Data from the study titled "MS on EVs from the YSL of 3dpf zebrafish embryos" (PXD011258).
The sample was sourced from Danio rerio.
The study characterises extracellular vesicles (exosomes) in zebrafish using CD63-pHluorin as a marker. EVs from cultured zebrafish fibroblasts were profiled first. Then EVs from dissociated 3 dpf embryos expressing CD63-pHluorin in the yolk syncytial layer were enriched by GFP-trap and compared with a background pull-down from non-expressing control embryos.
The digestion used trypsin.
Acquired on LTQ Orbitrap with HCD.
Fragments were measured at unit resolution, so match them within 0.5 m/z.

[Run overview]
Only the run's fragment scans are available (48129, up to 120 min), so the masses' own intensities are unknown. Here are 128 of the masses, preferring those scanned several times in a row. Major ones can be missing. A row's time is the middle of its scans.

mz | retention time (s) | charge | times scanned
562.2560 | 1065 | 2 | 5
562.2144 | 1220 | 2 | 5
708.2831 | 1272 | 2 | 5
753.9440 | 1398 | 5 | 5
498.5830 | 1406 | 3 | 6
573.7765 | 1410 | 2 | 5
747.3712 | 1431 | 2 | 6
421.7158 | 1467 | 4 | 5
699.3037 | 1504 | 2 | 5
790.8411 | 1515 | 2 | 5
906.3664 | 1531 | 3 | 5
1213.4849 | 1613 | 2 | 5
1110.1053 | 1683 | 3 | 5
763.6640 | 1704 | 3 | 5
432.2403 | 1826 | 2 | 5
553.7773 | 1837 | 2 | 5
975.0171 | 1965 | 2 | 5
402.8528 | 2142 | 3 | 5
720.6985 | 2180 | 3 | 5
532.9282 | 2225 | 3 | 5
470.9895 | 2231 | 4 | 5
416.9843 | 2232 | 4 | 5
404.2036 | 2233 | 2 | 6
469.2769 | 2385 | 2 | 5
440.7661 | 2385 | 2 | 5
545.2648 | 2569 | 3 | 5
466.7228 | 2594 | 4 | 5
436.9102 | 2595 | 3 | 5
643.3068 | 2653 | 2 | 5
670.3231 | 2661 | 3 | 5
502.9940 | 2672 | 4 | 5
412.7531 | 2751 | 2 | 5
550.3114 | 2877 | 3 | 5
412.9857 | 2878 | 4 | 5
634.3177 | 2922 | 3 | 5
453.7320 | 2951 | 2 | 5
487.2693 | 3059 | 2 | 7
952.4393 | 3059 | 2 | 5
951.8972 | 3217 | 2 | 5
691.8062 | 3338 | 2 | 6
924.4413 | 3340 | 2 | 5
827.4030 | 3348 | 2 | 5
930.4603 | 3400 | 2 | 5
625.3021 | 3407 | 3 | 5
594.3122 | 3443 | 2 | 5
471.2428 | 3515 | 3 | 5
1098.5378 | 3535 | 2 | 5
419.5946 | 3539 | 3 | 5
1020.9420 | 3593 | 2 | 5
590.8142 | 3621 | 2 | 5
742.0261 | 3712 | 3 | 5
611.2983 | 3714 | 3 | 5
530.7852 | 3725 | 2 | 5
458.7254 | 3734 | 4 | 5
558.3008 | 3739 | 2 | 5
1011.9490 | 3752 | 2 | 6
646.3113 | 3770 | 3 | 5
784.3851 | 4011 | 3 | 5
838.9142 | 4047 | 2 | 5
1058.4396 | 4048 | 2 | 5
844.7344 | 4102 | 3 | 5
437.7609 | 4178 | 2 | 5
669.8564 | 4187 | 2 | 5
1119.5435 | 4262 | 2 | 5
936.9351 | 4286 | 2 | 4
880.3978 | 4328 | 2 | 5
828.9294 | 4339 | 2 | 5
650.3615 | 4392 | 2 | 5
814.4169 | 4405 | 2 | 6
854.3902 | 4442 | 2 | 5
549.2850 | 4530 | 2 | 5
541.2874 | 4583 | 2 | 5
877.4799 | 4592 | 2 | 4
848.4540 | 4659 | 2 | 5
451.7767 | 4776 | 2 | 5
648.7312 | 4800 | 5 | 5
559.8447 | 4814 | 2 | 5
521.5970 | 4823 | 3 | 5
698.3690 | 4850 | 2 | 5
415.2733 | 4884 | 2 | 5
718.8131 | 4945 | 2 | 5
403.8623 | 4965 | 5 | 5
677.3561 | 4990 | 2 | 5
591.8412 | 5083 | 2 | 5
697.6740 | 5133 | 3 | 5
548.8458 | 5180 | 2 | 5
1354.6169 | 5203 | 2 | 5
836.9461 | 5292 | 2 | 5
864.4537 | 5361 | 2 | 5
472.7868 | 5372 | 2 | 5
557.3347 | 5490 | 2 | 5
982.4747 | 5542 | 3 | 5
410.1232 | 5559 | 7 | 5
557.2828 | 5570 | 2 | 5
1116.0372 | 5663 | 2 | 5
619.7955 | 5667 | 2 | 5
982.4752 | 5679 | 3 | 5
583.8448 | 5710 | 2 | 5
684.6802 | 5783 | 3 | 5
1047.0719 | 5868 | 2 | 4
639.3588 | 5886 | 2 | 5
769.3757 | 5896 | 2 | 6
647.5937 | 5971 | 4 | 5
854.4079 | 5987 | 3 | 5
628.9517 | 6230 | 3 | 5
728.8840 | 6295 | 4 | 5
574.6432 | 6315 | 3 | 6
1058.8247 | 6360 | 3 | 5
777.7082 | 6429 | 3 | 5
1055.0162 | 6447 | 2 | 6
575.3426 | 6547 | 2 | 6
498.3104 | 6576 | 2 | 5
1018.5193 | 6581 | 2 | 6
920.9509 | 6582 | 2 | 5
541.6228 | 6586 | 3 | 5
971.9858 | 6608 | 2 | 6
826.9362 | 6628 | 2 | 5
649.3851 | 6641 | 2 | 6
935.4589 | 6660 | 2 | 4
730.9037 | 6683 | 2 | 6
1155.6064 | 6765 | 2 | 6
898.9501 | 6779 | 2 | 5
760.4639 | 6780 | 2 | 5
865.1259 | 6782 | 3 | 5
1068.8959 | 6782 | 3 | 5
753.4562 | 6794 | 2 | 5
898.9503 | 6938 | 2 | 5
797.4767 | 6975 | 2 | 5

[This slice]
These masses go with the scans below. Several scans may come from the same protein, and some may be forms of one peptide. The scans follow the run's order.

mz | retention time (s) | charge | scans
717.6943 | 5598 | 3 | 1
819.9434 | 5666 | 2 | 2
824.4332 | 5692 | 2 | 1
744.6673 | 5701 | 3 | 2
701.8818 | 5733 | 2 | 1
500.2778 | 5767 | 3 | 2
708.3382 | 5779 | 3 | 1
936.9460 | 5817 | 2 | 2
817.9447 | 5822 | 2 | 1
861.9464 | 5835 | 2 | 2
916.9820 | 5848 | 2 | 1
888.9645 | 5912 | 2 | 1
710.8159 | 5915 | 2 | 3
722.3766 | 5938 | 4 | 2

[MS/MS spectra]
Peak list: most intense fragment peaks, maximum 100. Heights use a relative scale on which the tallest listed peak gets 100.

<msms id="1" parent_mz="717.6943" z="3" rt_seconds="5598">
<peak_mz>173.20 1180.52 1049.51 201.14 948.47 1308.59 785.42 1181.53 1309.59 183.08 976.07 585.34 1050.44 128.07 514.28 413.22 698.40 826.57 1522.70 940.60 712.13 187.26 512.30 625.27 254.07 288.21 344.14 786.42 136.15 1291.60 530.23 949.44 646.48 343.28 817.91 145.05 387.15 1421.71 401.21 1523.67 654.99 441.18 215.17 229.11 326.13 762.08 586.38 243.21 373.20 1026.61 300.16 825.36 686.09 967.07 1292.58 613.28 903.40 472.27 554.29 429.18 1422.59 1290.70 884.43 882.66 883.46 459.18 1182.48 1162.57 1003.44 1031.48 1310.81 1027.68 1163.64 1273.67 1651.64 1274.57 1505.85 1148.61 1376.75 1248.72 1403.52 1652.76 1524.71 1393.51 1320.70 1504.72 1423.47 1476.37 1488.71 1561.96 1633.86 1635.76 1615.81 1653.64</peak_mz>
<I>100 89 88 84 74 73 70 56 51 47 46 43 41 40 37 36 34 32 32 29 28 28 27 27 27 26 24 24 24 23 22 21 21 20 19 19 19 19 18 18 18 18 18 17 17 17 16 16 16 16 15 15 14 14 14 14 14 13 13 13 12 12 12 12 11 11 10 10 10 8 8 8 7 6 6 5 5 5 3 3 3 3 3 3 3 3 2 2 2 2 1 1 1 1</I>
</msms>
Leading candidate: VTADLETIQMTYSLATHEK
Estimated probability: 99%
Protein: a variant or close relative of Vitellogenin 1 (vtg1, Q1LWN2)
Ion assignments:
a2	173.20
y10	1180.52
y9	1049.51
b2	201.14
y8	948.47
y11	1308.59
y7	785.42
y10+i	1181.53
y11+i	1309.59
b2-H2O	183.08
y17²⁺	976.07
y5	585.34
y9+i	1050.44
y4	514.28
y3	413.22
y6	698.40
y14²⁺	826.57
y13	1522.70
y16²⁺	940.60
b3-H2O	254.07
y7+i	786.42
Y immonium	136.15
y11-NH3	1291.60
y8+i	949.44
b4	387.15
y12	1421.71
y13+i	1523.67
y11²⁺	654.99
y13²⁺	762.08
y5+i	586.38
y18²⁺	1026.61
b8-H2O	825.36
y17-H2O²⁺	967.07
y11-NH3+i	1292.58
a5	472.27
y12+i	1422.59
y10-H2O	1162.57
b18²⁺	1003.44
y9-H2O	1031.48
y10-H2O+i	1163.64
y13-NH3	1505.85
y13-H2O	1504.72

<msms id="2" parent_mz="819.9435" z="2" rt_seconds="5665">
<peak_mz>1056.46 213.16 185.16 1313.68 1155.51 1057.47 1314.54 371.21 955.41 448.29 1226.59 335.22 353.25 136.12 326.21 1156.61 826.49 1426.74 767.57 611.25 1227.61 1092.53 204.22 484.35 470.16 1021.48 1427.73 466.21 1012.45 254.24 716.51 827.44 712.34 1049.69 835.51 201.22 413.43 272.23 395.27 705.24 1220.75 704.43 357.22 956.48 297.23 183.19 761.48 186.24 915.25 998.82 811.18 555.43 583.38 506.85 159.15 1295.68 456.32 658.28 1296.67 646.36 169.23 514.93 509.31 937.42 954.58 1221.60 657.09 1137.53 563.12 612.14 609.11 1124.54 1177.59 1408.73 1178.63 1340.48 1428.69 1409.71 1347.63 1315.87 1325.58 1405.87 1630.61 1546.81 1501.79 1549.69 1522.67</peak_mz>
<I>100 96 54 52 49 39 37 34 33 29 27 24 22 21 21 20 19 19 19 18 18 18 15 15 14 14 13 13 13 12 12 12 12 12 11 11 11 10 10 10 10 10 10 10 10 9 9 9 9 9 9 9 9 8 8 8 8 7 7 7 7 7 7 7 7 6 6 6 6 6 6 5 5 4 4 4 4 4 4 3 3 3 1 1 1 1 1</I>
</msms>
Leading candidate: VLLSAVTENTYLMK(+57.02)
Estimated probability: 65%
Competing matches: VLLSAVTENTYLM(+57.02)K (prob. 10%)
The doubt is over which residue is modified.
Protein: a variant or close relative of Vitellogenin 1 (vtg1, Q1LWN2), if the peptide is right
Ion assignments under the best match:
y8	1056.46
b2	213.16
a2	185.16
y11	1313.68
y9	1155.51
y8+i	1057.47
y11+i	1314.54
y7	955.41
y3	448.29
y10	1226.59
y2	335.22
Y immonium	136.12
b3	326.21
y9+i	1156.61
y6	826.49
y12	1426.74
y4	611.25
y10+i	1227.61
y1	204.22
b5	484.35
y12+i	1427.73
b5-H2O	466.21
y6+i	827.44
y5	712.34
b4	413.43
b4-H2O	395.27
y7+i	956.48
y13-H2O²⁺	761.48
parent-H2O²⁺	811.18
a6	555.43
b6	583.38
y11-H2O	1295.68
a5	456.32
y7-H2O	937.42
y9-H2O	1137.53
y4+i	612.14
y12-H2O	1408.73

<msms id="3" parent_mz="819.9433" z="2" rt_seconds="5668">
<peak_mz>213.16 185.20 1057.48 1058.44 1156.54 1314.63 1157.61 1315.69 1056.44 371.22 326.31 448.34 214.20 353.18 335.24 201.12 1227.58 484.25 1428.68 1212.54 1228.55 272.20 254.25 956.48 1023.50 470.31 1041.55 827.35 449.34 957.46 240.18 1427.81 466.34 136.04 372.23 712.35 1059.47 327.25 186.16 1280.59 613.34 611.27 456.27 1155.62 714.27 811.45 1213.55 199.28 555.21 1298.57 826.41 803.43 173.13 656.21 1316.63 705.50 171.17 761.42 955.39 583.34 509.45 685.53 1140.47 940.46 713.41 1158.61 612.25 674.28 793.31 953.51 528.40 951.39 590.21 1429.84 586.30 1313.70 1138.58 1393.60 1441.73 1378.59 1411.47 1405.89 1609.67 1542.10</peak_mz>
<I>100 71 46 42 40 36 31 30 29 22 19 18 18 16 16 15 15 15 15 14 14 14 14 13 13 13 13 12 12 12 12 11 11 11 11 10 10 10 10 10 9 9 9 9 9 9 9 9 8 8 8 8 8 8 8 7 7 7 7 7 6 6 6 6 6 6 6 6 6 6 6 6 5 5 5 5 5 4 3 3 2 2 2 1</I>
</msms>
Leading candidate: VLLSAVTENTYLM(+57.02)K
Estimated probability: 55%
Competing matches: VLLSAVTENTYLMK(+57.02) (prob. 20%)
The doubt is over which residue is modified.
Protein: a variant or close relative of Vitellogenin 1 (vtg1, Q1LWN2), if the peptide is right
Ion assignments under the best match:
b2	213.16
a2	185.20
y8	1056.44
b3	326.31
y3	448.34
y2	335.24
b5	484.25
b5-H2O	466.34
Y immonium	136.04
y5	712.35
y4	611.27
a5	456.27
y9	1155.62
y6	826.41
y13-H2O²⁺	761.42
y7	955.39
b6	583.34
y5+i	713.41
y11	1313.70
y9-NH3	1138.58

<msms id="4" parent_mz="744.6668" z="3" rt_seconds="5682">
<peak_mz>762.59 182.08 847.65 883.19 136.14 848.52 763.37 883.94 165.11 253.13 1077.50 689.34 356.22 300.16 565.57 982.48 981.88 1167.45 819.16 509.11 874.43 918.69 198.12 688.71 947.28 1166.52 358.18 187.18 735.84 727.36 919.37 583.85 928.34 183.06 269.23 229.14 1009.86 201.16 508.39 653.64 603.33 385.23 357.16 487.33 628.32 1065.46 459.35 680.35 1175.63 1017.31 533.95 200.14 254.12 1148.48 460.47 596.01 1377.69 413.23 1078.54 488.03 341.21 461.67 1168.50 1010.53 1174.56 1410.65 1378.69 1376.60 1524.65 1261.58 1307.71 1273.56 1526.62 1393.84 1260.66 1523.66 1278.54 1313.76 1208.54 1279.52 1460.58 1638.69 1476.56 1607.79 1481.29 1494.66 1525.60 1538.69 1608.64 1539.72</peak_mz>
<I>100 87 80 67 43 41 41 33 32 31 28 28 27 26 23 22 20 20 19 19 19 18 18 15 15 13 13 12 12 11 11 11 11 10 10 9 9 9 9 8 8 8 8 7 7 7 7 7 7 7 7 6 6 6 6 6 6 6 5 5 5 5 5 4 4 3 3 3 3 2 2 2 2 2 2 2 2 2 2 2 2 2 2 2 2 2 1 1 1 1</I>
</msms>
Leading candidate: AFHMDYYHTPLM(+15.99)IGAAGSAY
Estimated probability: 98%
Protein: a variant or close relative of Vitellogenin 1 (vtg1, Q1LWN2)
Ion assignments:
b12²⁺	762.59
y1	182.08
b14²⁺	847.65
b15²⁺	883.19
Y immonium	136.14
y1-NH3	165.11
y2	253.13
b3	356.22
b14³⁺	565.57
y12	1167.45
b13²⁺	819.16
b16²⁺	918.69
b11²⁺	688.71
b17²⁺	947.28
b9	1166.52
b9²⁺	583.85
b7	928.34
b2-H2O	201.16
b3+i	357.16
b4	487.33
b8	1065.46
b9-H2O	1148.48
y12+i	1168.50
b11	1376.60
b12	1523.66

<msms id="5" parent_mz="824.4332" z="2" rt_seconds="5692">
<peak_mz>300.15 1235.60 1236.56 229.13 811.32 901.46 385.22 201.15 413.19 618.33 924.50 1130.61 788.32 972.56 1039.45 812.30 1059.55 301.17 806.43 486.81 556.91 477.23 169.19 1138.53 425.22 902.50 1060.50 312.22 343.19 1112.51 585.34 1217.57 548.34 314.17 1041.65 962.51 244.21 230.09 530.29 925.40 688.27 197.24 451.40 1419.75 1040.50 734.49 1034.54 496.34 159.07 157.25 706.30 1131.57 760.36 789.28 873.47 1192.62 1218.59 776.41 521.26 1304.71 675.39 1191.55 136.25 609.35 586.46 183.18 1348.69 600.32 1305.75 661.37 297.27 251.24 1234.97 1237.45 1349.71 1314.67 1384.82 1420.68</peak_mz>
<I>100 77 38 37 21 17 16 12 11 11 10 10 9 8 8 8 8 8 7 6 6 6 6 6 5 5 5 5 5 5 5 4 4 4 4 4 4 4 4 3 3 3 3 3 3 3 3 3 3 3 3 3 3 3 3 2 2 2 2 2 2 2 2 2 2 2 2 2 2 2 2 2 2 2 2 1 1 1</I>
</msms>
Leading candidate: VEALPVDLPEHIASAS
Estimated probability: 99%
Protein: a variant or close relative of Vitellogenin 1 (vtg1, Q1LWN2)
Ion assignments:
b3	300.15
y12	1235.60
y12+i	1236.56
b2	229.13
y8	811.32
a4	385.22
a2	201.15
b4	413.19
y12²⁺	618.33
y9	924.50
y10	1039.45
y8+i	812.30
y11	1138.53
y6	585.34
y12-H2O	1217.57
y9+i	925.40
y14	1419.75
y10+i	1040.50
y2-H2O	159.07
b7-H2O	706.30
y12-H2O+i	1218.59
b6	609.35
y6+i	586.46
y13	1348.69
y13+i	1349.71
b13	1384.82
y14+i	1420.68

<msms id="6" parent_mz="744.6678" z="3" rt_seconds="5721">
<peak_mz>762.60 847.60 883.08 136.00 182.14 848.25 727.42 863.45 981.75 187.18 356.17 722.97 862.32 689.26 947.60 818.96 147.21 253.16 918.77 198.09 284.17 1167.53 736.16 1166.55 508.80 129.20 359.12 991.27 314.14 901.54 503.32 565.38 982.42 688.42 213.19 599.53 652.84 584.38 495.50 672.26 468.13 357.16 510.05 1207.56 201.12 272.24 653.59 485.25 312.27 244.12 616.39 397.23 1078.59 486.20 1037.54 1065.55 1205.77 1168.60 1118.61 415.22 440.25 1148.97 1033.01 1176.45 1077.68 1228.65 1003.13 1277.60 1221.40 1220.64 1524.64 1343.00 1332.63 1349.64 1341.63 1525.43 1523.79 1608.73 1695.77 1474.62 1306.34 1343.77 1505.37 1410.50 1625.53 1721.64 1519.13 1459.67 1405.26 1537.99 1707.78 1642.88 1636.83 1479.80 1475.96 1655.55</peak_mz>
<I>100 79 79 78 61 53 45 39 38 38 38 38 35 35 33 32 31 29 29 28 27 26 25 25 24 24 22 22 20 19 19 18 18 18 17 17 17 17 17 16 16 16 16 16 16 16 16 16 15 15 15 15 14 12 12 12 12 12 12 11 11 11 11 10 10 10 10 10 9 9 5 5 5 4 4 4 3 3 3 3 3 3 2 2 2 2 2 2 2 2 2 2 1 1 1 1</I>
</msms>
Same precursor as scan 4. The peaks in common include scan 4's b13²⁺, b14²⁺, b14³⁺, b15²⁺, b16²⁺, y1, y2 and y12.
Leading candidate: AFHMDYYHTPLM(+15.99)IGAAGSAY
Estimated probability: 95%
Protein: a variant or close relative of Vitellogenin 1 (vtg1, Q1LWN2)
Ion assignments:
b12²⁺	762.60
b14²⁺	847.60
b15²⁺	883.08
Y immonium	136.00
y1	182.14
b18-H2O²⁺	981.75
b3	356.17
b11²⁺	689.26
b13²⁺	818.96
y2	253.16
b16²⁺	918.77
y12	1167.53
b9	1166.55
b12³⁺	508.80
b14³⁺	565.38
y13²⁺	652.84
y18³⁺	672.26
y5	468.13
b2-H2O	201.12
b4²⁺	244.12
y4	397.23
b8	1065.55
y12+i	1168.60
b12	1523.79
a13	1608.73
b13	1636.83

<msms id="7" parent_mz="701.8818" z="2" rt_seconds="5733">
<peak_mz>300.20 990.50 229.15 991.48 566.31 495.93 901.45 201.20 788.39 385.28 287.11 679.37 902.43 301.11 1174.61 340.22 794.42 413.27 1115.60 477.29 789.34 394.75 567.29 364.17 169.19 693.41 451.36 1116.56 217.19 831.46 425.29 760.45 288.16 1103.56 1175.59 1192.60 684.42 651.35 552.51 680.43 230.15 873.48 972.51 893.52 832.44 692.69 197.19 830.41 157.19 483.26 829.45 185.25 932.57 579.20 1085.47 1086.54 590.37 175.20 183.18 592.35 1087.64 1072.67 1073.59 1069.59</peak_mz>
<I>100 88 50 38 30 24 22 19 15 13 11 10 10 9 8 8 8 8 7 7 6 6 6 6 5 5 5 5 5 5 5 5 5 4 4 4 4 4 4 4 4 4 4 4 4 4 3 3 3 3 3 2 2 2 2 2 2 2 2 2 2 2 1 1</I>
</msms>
Compared with scan 5, the neutral mass is about 245.10 Da lighter. The peaks in common include that scan's b2, b3 and b4. Moved by the same mass: scan 5's y6 to 340.22 (y3 here), y8 to 566.31 (y5 here), y9 to 679.37 (y6 here), y10 to 794.42 (y7 here), y11 to 893.52 (y8 here).
Leading candidate: VEALPVDLPEHIA
Estimated probability: 99%
Protein: a variant or close relative of Vitellogenin 1 (vtg1, Q1LWN2)
Ion assignments:
b3	300.20
y9	990.50
b2	229.15
y9+i	991.48
y5	566.31
y9²⁺	495.93
a2	201.20
a4	385.28
y6	679.37
y11	1174.61
y3	340.22
y7	794.42
b4	413.27
y5+i	567.29
y10	1103.56
y11+i	1175.59
y10²⁺	552.51
y6+i	680.43
y9-H2O	972.51
y8	893.52

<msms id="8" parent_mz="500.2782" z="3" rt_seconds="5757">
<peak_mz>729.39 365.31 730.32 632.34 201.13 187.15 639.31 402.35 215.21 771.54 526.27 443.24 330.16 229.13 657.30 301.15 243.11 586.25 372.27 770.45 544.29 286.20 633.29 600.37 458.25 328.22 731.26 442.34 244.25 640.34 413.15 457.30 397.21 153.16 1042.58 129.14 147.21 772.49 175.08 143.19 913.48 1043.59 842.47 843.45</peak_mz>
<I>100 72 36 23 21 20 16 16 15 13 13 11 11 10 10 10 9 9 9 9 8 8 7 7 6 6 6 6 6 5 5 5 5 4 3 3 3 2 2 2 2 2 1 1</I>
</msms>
Leading candidate: TIIEEAIPMVTGPK
Estimated probability: 99%
Protein: a variant or close relative of Vitellogenin 1 (vtg1, Q1LWN2)
Ion assignments:
y7	729.39
y7²⁺	365.31
y7+i	730.32
y6	632.34
a2	187.15
b6-H2O	639.31
y4	402.35
b2	215.21
b4²⁺	229.13
b6	657.30
y3	301.15
b5 or y11²⁺	586.25
b7	770.45
y6+i	633.29
b3	328.22
b6-H2O+i	640.34
y10	1042.58
y1-H2O	129.14
y1	147.21
y9	913.48
y10+i	1043.59
y8	842.47

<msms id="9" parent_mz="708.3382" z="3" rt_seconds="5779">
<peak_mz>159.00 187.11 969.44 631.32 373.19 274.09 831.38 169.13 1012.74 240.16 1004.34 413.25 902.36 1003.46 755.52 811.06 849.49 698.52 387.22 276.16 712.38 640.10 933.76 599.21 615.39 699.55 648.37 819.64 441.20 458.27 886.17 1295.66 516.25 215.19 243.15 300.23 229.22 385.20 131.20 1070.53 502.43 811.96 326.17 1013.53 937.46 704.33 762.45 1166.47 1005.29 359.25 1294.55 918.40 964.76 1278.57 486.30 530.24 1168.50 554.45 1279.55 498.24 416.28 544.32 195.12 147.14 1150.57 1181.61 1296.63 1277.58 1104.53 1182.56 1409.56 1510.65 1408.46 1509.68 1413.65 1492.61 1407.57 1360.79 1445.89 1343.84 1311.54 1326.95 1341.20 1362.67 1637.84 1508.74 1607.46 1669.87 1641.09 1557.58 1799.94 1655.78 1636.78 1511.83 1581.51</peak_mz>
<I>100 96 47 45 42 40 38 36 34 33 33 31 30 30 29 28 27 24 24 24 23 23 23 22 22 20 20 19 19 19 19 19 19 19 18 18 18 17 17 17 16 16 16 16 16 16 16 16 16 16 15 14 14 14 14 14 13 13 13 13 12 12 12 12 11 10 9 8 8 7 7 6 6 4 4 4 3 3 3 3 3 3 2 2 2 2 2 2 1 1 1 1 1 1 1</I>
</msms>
Leading candidate: VSADLETIQM(+31.99)TASLAM(+15.99)HEK
Estimated probability: 90%
Protein: a variant or close relative of Vitellogenin 1 (vtg1, Q1LWN2)
Ion assignments:
a2	159.00
b2	187.11
y17²⁺	969.44
y5	631.32
b4	373.19
y7	831.38
b2-H2O	169.13
y18²⁺	1012.74
b3-H2O	240.16
y3	413.25
y8	902.36
y9	1003.46
y2	276.16
y16²⁺	933.76
b6	615.39
y14²⁺	819.64
a5	458.27
y9²⁺	502.43
y12²⁺	704.33
y10	1166.47
y11	1294.55
b5	486.30
y7²⁺	416.28
y1	147.14
y11-NH3	1277.58
b14	1492.61
y12	1407.57
b13-NH3	1362.67
y14	1637.84
y13	1508.74

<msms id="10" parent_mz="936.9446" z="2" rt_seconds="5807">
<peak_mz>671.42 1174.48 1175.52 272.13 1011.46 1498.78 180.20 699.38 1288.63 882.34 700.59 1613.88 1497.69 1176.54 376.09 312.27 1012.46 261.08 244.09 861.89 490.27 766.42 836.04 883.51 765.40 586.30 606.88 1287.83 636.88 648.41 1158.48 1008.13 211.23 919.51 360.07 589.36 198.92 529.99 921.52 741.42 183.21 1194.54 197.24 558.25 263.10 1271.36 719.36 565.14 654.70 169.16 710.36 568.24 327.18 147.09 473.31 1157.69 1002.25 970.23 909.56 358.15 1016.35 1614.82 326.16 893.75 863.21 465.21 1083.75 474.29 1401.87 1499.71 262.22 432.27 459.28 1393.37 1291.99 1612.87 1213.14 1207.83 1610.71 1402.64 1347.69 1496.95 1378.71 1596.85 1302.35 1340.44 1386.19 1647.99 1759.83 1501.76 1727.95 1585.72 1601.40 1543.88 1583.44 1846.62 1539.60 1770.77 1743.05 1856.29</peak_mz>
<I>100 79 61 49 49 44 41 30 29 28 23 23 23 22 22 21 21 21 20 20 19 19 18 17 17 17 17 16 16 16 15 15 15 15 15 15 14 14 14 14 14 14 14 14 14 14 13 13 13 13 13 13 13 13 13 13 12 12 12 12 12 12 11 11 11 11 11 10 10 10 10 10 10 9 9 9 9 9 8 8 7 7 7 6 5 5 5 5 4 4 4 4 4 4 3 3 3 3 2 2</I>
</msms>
Leading candidate: LM(+15.99)DPLLYEYAGTW(+31.99)PR
Estimated probability: 90%
Protein: a variant or close relative of Vitellogenin 1 (vtg1, Q1LWN2)
Ion assignments:
a6	671.42
y9	1174.48
y9+i	1175.52
y2	272.13
y8	1011.46
b6	699.38
y7	882.34
y12	1497.69
b3	376.09
y8+i	1012.46
b2	261.08
y3	490.27
y7+i	883.51
b5	586.30
y5	648.41
a5	558.25
y6	719.36
b5-H2O	568.24
b4	473.31
b3-H2O	358.15
y13	1612.87
y14	1759.83

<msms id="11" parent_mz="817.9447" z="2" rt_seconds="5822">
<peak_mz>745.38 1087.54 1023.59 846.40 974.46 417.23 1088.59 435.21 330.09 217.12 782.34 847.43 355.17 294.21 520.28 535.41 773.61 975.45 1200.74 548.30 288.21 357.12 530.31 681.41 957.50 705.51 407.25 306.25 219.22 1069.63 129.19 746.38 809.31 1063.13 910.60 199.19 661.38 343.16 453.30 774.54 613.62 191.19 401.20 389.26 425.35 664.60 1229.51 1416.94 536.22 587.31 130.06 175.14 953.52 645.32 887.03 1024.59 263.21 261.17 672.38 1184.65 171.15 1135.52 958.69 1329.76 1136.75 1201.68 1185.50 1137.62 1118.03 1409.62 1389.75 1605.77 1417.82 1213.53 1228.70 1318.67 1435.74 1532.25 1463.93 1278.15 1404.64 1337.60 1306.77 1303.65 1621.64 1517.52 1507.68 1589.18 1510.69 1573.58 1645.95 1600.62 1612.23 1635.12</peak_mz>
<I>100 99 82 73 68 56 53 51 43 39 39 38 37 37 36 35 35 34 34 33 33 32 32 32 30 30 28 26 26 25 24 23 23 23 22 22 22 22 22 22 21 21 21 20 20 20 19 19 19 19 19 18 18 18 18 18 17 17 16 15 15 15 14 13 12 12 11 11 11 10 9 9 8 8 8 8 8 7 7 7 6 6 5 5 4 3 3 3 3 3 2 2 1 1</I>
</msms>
Leading candidate: FASEILQTPIQLM(+15.99)K
Estimated probability: 50%
Competing matches: FASEILQTPLQLM(+15.99)K (prob. 50%)
I/L variants: identical fragment masses.
Protein: a variant or close relative of Vitellogenin 1 (vtg1, Q1LWN2)
Ion assignments under the best match:
y6	745.38
y9	1087.54
y7	846.40
y8	974.46
b4-H2O	417.23
y9+i	1088.59
b4	435.21
y7+i	847.43
y2	294.21
a5	520.28
y4	535.41
y8+i	975.45
y10	1200.74
b5	548.30
b3-H2O	288.21
b5-H2O	530.31
y3	407.25
b3	306.25
b2	219.22
y9-H2O	1069.63
y1-H2O	129.19
y6+i	746.38
b6	661.38
a2	191.19
y3-H2O	389.26
y12	1416.94
y11	1329.76
y10+i	1201.68
y12+i	1417.82
b11	1228.70

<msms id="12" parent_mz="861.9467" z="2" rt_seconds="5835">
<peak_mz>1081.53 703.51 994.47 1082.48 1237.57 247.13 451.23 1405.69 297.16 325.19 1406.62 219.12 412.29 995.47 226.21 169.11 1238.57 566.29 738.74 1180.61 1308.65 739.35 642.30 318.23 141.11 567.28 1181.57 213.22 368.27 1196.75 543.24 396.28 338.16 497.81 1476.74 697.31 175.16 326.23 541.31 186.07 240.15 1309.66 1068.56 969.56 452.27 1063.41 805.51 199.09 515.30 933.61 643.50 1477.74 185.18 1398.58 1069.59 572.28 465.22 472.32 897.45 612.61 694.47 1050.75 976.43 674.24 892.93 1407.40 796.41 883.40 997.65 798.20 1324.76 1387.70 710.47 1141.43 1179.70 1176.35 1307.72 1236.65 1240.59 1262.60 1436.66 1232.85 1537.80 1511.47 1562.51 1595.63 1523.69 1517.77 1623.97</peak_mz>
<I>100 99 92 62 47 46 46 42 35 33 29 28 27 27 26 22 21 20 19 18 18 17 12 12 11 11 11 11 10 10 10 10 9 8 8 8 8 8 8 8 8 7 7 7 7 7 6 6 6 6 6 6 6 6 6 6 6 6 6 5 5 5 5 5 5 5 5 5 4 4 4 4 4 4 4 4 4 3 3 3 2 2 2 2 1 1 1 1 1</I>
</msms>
Leading candidate: VFAPAGVSPTVMN(+0.98)LYR
Estimated probability: 98%
Protein: a variant or close relative of Vitellogenin 1 (vtg1, Q1LWN2)
Ion assignments:
y9	1081.53
y13²⁺	703.51
y8	994.47
y9+i	1082.48
y11	1237.57
b2	247.13
y3	451.23
y13	1405.69
y13+i	1406.62
a2	219.12
y8+i	995.47
y11+i	1238.57
y4	566.29
y14²⁺	738.74
y10	1180.61
y12	1308.65
b7	642.30
b3	318.23
y10+i	1181.57
b6	543.24
y2	338.16
y8²⁺	497.81
y14	1476.74
y5	697.31
y1	175.16
y9²⁺	541.31
y12+i	1309.66
y3+i	452.27
y9-H2O	1063.41
a6	515.30
b7+i	643.50
y14+i	1477.74
y7	897.45
y8-H2O	976.43
y6	796.41
y13-H2O	1387.70

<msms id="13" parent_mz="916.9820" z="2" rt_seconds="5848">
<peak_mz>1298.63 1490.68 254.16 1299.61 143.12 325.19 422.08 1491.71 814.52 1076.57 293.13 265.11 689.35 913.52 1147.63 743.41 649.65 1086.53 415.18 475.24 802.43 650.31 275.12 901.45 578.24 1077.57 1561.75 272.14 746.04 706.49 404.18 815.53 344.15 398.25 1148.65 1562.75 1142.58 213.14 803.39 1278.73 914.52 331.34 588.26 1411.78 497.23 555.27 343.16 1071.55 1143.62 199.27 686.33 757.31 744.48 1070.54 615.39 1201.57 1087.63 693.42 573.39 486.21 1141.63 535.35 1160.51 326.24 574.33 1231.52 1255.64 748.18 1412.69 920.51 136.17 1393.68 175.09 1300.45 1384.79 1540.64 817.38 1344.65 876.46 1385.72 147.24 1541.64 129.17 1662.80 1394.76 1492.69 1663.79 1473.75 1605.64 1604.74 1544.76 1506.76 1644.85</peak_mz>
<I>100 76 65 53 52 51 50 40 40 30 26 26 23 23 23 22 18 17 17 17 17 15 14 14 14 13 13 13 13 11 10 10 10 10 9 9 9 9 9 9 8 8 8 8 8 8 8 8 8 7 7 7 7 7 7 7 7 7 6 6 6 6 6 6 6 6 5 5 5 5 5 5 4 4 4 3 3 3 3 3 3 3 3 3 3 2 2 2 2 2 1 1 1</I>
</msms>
Leading candidate: (+57.02)-ITAPDMAYVAGAANVAIK
Estimated probability: 85%
Protein: a variant or close relative of Vitellogenin 1 (vtg1, Q1LWN2)
Ion assignments:
y15	1490.68
b2-H2O	254.16
a1	143.12
b3-H2O	325.19
b4-H2O	422.08
y15+i	1491.71
y9	814.52
y11	1076.57
y10	913.52
y12	1147.63
y8	743.41
y11+i	1077.57
y16	1561.75
b2	272.14
y15²⁺	746.04
y9+i	815.53
y12+i	1148.65
y16+i	1562.75
y13	1278.73
y10+i	914.52
y3	331.34
b5	555.27
b3	343.16
b7	757.31
y8+i	744.48
y6	615.39
b12-NH3	1201.57
b8	920.51
Y immonium	136.17
y14	1393.68
y1	147.24
y1-H2O	129.17
y17	1662.80
y14+i	1394.76
y17+i	1663.79
y15-NH3	1473.75
y16-NH3	1544.76
y17-H2O	1644.85

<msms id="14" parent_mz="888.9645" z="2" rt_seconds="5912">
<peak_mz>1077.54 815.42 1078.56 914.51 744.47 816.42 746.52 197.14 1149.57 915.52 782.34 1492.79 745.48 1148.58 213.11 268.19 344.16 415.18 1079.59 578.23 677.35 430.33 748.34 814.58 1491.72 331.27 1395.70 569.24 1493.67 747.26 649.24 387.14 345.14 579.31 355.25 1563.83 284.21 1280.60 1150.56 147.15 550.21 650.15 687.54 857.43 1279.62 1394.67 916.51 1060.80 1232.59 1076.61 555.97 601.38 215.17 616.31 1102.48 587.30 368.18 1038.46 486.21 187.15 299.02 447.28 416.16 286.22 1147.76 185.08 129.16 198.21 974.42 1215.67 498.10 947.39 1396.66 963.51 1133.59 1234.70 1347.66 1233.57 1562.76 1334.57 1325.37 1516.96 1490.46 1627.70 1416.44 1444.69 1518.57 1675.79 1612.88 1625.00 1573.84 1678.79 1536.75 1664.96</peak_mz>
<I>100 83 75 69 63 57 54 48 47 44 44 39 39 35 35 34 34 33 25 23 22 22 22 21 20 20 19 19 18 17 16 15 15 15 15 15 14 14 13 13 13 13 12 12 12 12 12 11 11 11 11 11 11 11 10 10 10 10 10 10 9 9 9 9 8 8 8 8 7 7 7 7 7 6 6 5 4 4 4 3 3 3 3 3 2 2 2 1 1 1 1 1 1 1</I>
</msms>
Compared with scan 13, this peptide measures about 56.03 Da lighter. Recurring here: that scan's y1, y3 and y15²⁺. Shifted by that mass: scan 13's y8 to 687.54 (y7 here).
Leading candidate: ITAPDMAYVAGAAN(+0.98)VAIK
Estimated probability: 98%
Protein: a variant or close relative of Vitellogenin 1 (vtg1, Q1LWN2)
Ion assignments:
y11	1077.54
y9	815.42
y11+i	1078.56
y10	914.51
y8	744.47
y9+i	816.42
y15²⁺	746.52
b2-H2O	197.14
y10+i	915.52
y16²⁺	782.34
y8+i	745.48
y12	1148.58
b3-H2O	268.19
y4	430.33
y15	1491.72
y3	331.27
a4	355.25
y1	147.15
y7	687.54
y13	1279.62
y14	1394.67
b13	1232.59
b2	215.17
y6	616.31
a2	187.15
b3	286.22
y1-H2O	129.16
b5	498.10
a12	1133.59
b14	1347.66
b13+i	1233.57
y16	1562.76

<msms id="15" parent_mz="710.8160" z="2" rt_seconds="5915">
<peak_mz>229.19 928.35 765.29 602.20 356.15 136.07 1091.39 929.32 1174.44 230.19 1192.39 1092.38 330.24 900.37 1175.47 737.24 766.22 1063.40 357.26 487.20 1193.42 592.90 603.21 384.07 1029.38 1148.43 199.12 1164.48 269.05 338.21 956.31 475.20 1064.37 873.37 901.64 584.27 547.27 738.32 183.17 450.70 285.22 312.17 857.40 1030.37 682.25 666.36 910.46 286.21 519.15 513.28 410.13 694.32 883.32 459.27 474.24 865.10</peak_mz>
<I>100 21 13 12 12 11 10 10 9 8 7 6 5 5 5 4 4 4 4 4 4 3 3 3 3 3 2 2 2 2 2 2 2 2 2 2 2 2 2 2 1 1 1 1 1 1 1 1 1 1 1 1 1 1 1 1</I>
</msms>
Leading candidate: AFHMDYYYTPL
Estimated probability: 99%
Protein: a variant or close relative of Vitellogenin 1 (vtg1, Q1LWN2)
Ion assignments:
y2	229.19
b7	928.35
b6	765.29
b5	602.20
b3	356.15
Y immonium	136.07
b8	1091.39
b7+i	929.32
b9-H2O	1174.44
b9	1192.39
b8+i	1092.38
y3	330.24
a7	900.37
a6	737.24
b6+i	766.22
a8	1063.40
b3+i	357.26
b4	487.20
b9+i	1193.42
y9-H2O²⁺	592.90
b5+i	603.21
a9	1164.48
b3-H2O	338.21

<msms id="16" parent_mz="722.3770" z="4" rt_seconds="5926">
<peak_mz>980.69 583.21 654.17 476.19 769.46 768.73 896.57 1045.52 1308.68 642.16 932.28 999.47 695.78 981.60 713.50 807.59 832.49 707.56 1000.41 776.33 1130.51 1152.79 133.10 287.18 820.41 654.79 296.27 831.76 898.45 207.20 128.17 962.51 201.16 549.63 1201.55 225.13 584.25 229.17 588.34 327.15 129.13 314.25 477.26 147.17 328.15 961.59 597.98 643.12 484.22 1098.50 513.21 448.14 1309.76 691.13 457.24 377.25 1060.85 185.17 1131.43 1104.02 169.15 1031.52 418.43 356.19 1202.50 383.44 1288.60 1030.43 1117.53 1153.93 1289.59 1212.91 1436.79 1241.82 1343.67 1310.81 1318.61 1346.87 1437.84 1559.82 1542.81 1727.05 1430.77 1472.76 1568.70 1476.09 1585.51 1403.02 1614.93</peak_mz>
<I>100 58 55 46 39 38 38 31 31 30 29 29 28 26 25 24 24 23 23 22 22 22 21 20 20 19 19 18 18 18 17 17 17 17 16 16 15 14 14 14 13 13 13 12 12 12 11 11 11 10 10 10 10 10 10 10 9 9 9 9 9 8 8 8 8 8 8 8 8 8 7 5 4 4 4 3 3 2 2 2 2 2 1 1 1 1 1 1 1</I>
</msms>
Leading candidate: H(+15.99)C(+57.02)VAVPSC(+57.02)PAELLKPIHEITAEAISK
Estimated probability: 90%
Protein: a variant or close relative of Vitellogenin 1 (vtg1, Q1LWN2)
Ion assignments:
y18²⁺	980.69
b5	583.21
y18³⁺	654.17
y21³⁺	768.73
y16²⁺	896.57
y12	1308.68
y17²⁺	932.28
y8	832.49
y19³⁺	707.56
y21²⁺	1152.79
y12²⁺	654.79
b3²⁺	207.20
b5+i	584.25
b2	314.25
y1	147.17
y9	961.59
b4	484.22
y10	1098.50
y12+i	1309.76
y19²⁺	1060.85
y20²⁺	1104.02
y4	418.43
y13	1436.79
y13+i	1437.84

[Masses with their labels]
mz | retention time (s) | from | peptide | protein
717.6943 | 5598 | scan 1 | VTADLETIQMTYSLATHEK | a variant or close relative of vtg1
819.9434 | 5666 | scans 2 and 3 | VLLSAVTENTYLMK(+57.02) (uncertain) | a variant or close relative of vtg1, if the peptide is right
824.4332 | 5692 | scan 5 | VEALPVDLPEHIASAS | a variant or close relative of vtg1
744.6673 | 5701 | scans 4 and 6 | AFHMDYYHTPLM(+15.99)IGAAGSAY | a variant or close relative of vtg1
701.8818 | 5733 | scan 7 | VEALPVDLPEHIA | a variant or close relative of vtg1
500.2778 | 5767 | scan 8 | TIIEEAIPMVTGPK | a variant or close relative of vtg1
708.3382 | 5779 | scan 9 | VSADLETIQM(+31.99)TASLAM(+15.99)HEK | a variant or close relative of vtg1
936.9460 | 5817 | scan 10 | LM(+15.99)DPLLYEYAGTW(+31.99)PR | a variant or close relative of vtg1
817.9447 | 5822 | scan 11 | FASEILQTPIQLM(+15.99)K (I or L uncertain) | a variant or close relative of vtg1
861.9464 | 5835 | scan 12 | VFAPAGVSPTVMN(+0.98)LYR | a variant or close relative of vtg1
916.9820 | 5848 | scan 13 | (+57.02)-ITAPDMAYVAGAANVAIK | a variant or close relative of vtg1
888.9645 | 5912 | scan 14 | ITAPDMAYVAGAAN(+0.98)VAIK | a variant or close relative of vtg1
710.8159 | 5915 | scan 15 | AFHMDYYYTPL | a variant or close relative of vtg1
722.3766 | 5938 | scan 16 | H(+15.99)C(+57.02)VAVPSC(+57.02)PAELLKPIHEITAEAISK | a variant or close relative of vtg1

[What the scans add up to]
- Scans 1, 4, 5, 6, 7, 8, 9, 10, 11, 12, 13, 14, 15 and 16: 12 peptides of Vitellogenin 1 (vtg1, Q1LWN2) or of its close relatives. Scans 2 and 3 may belong here too.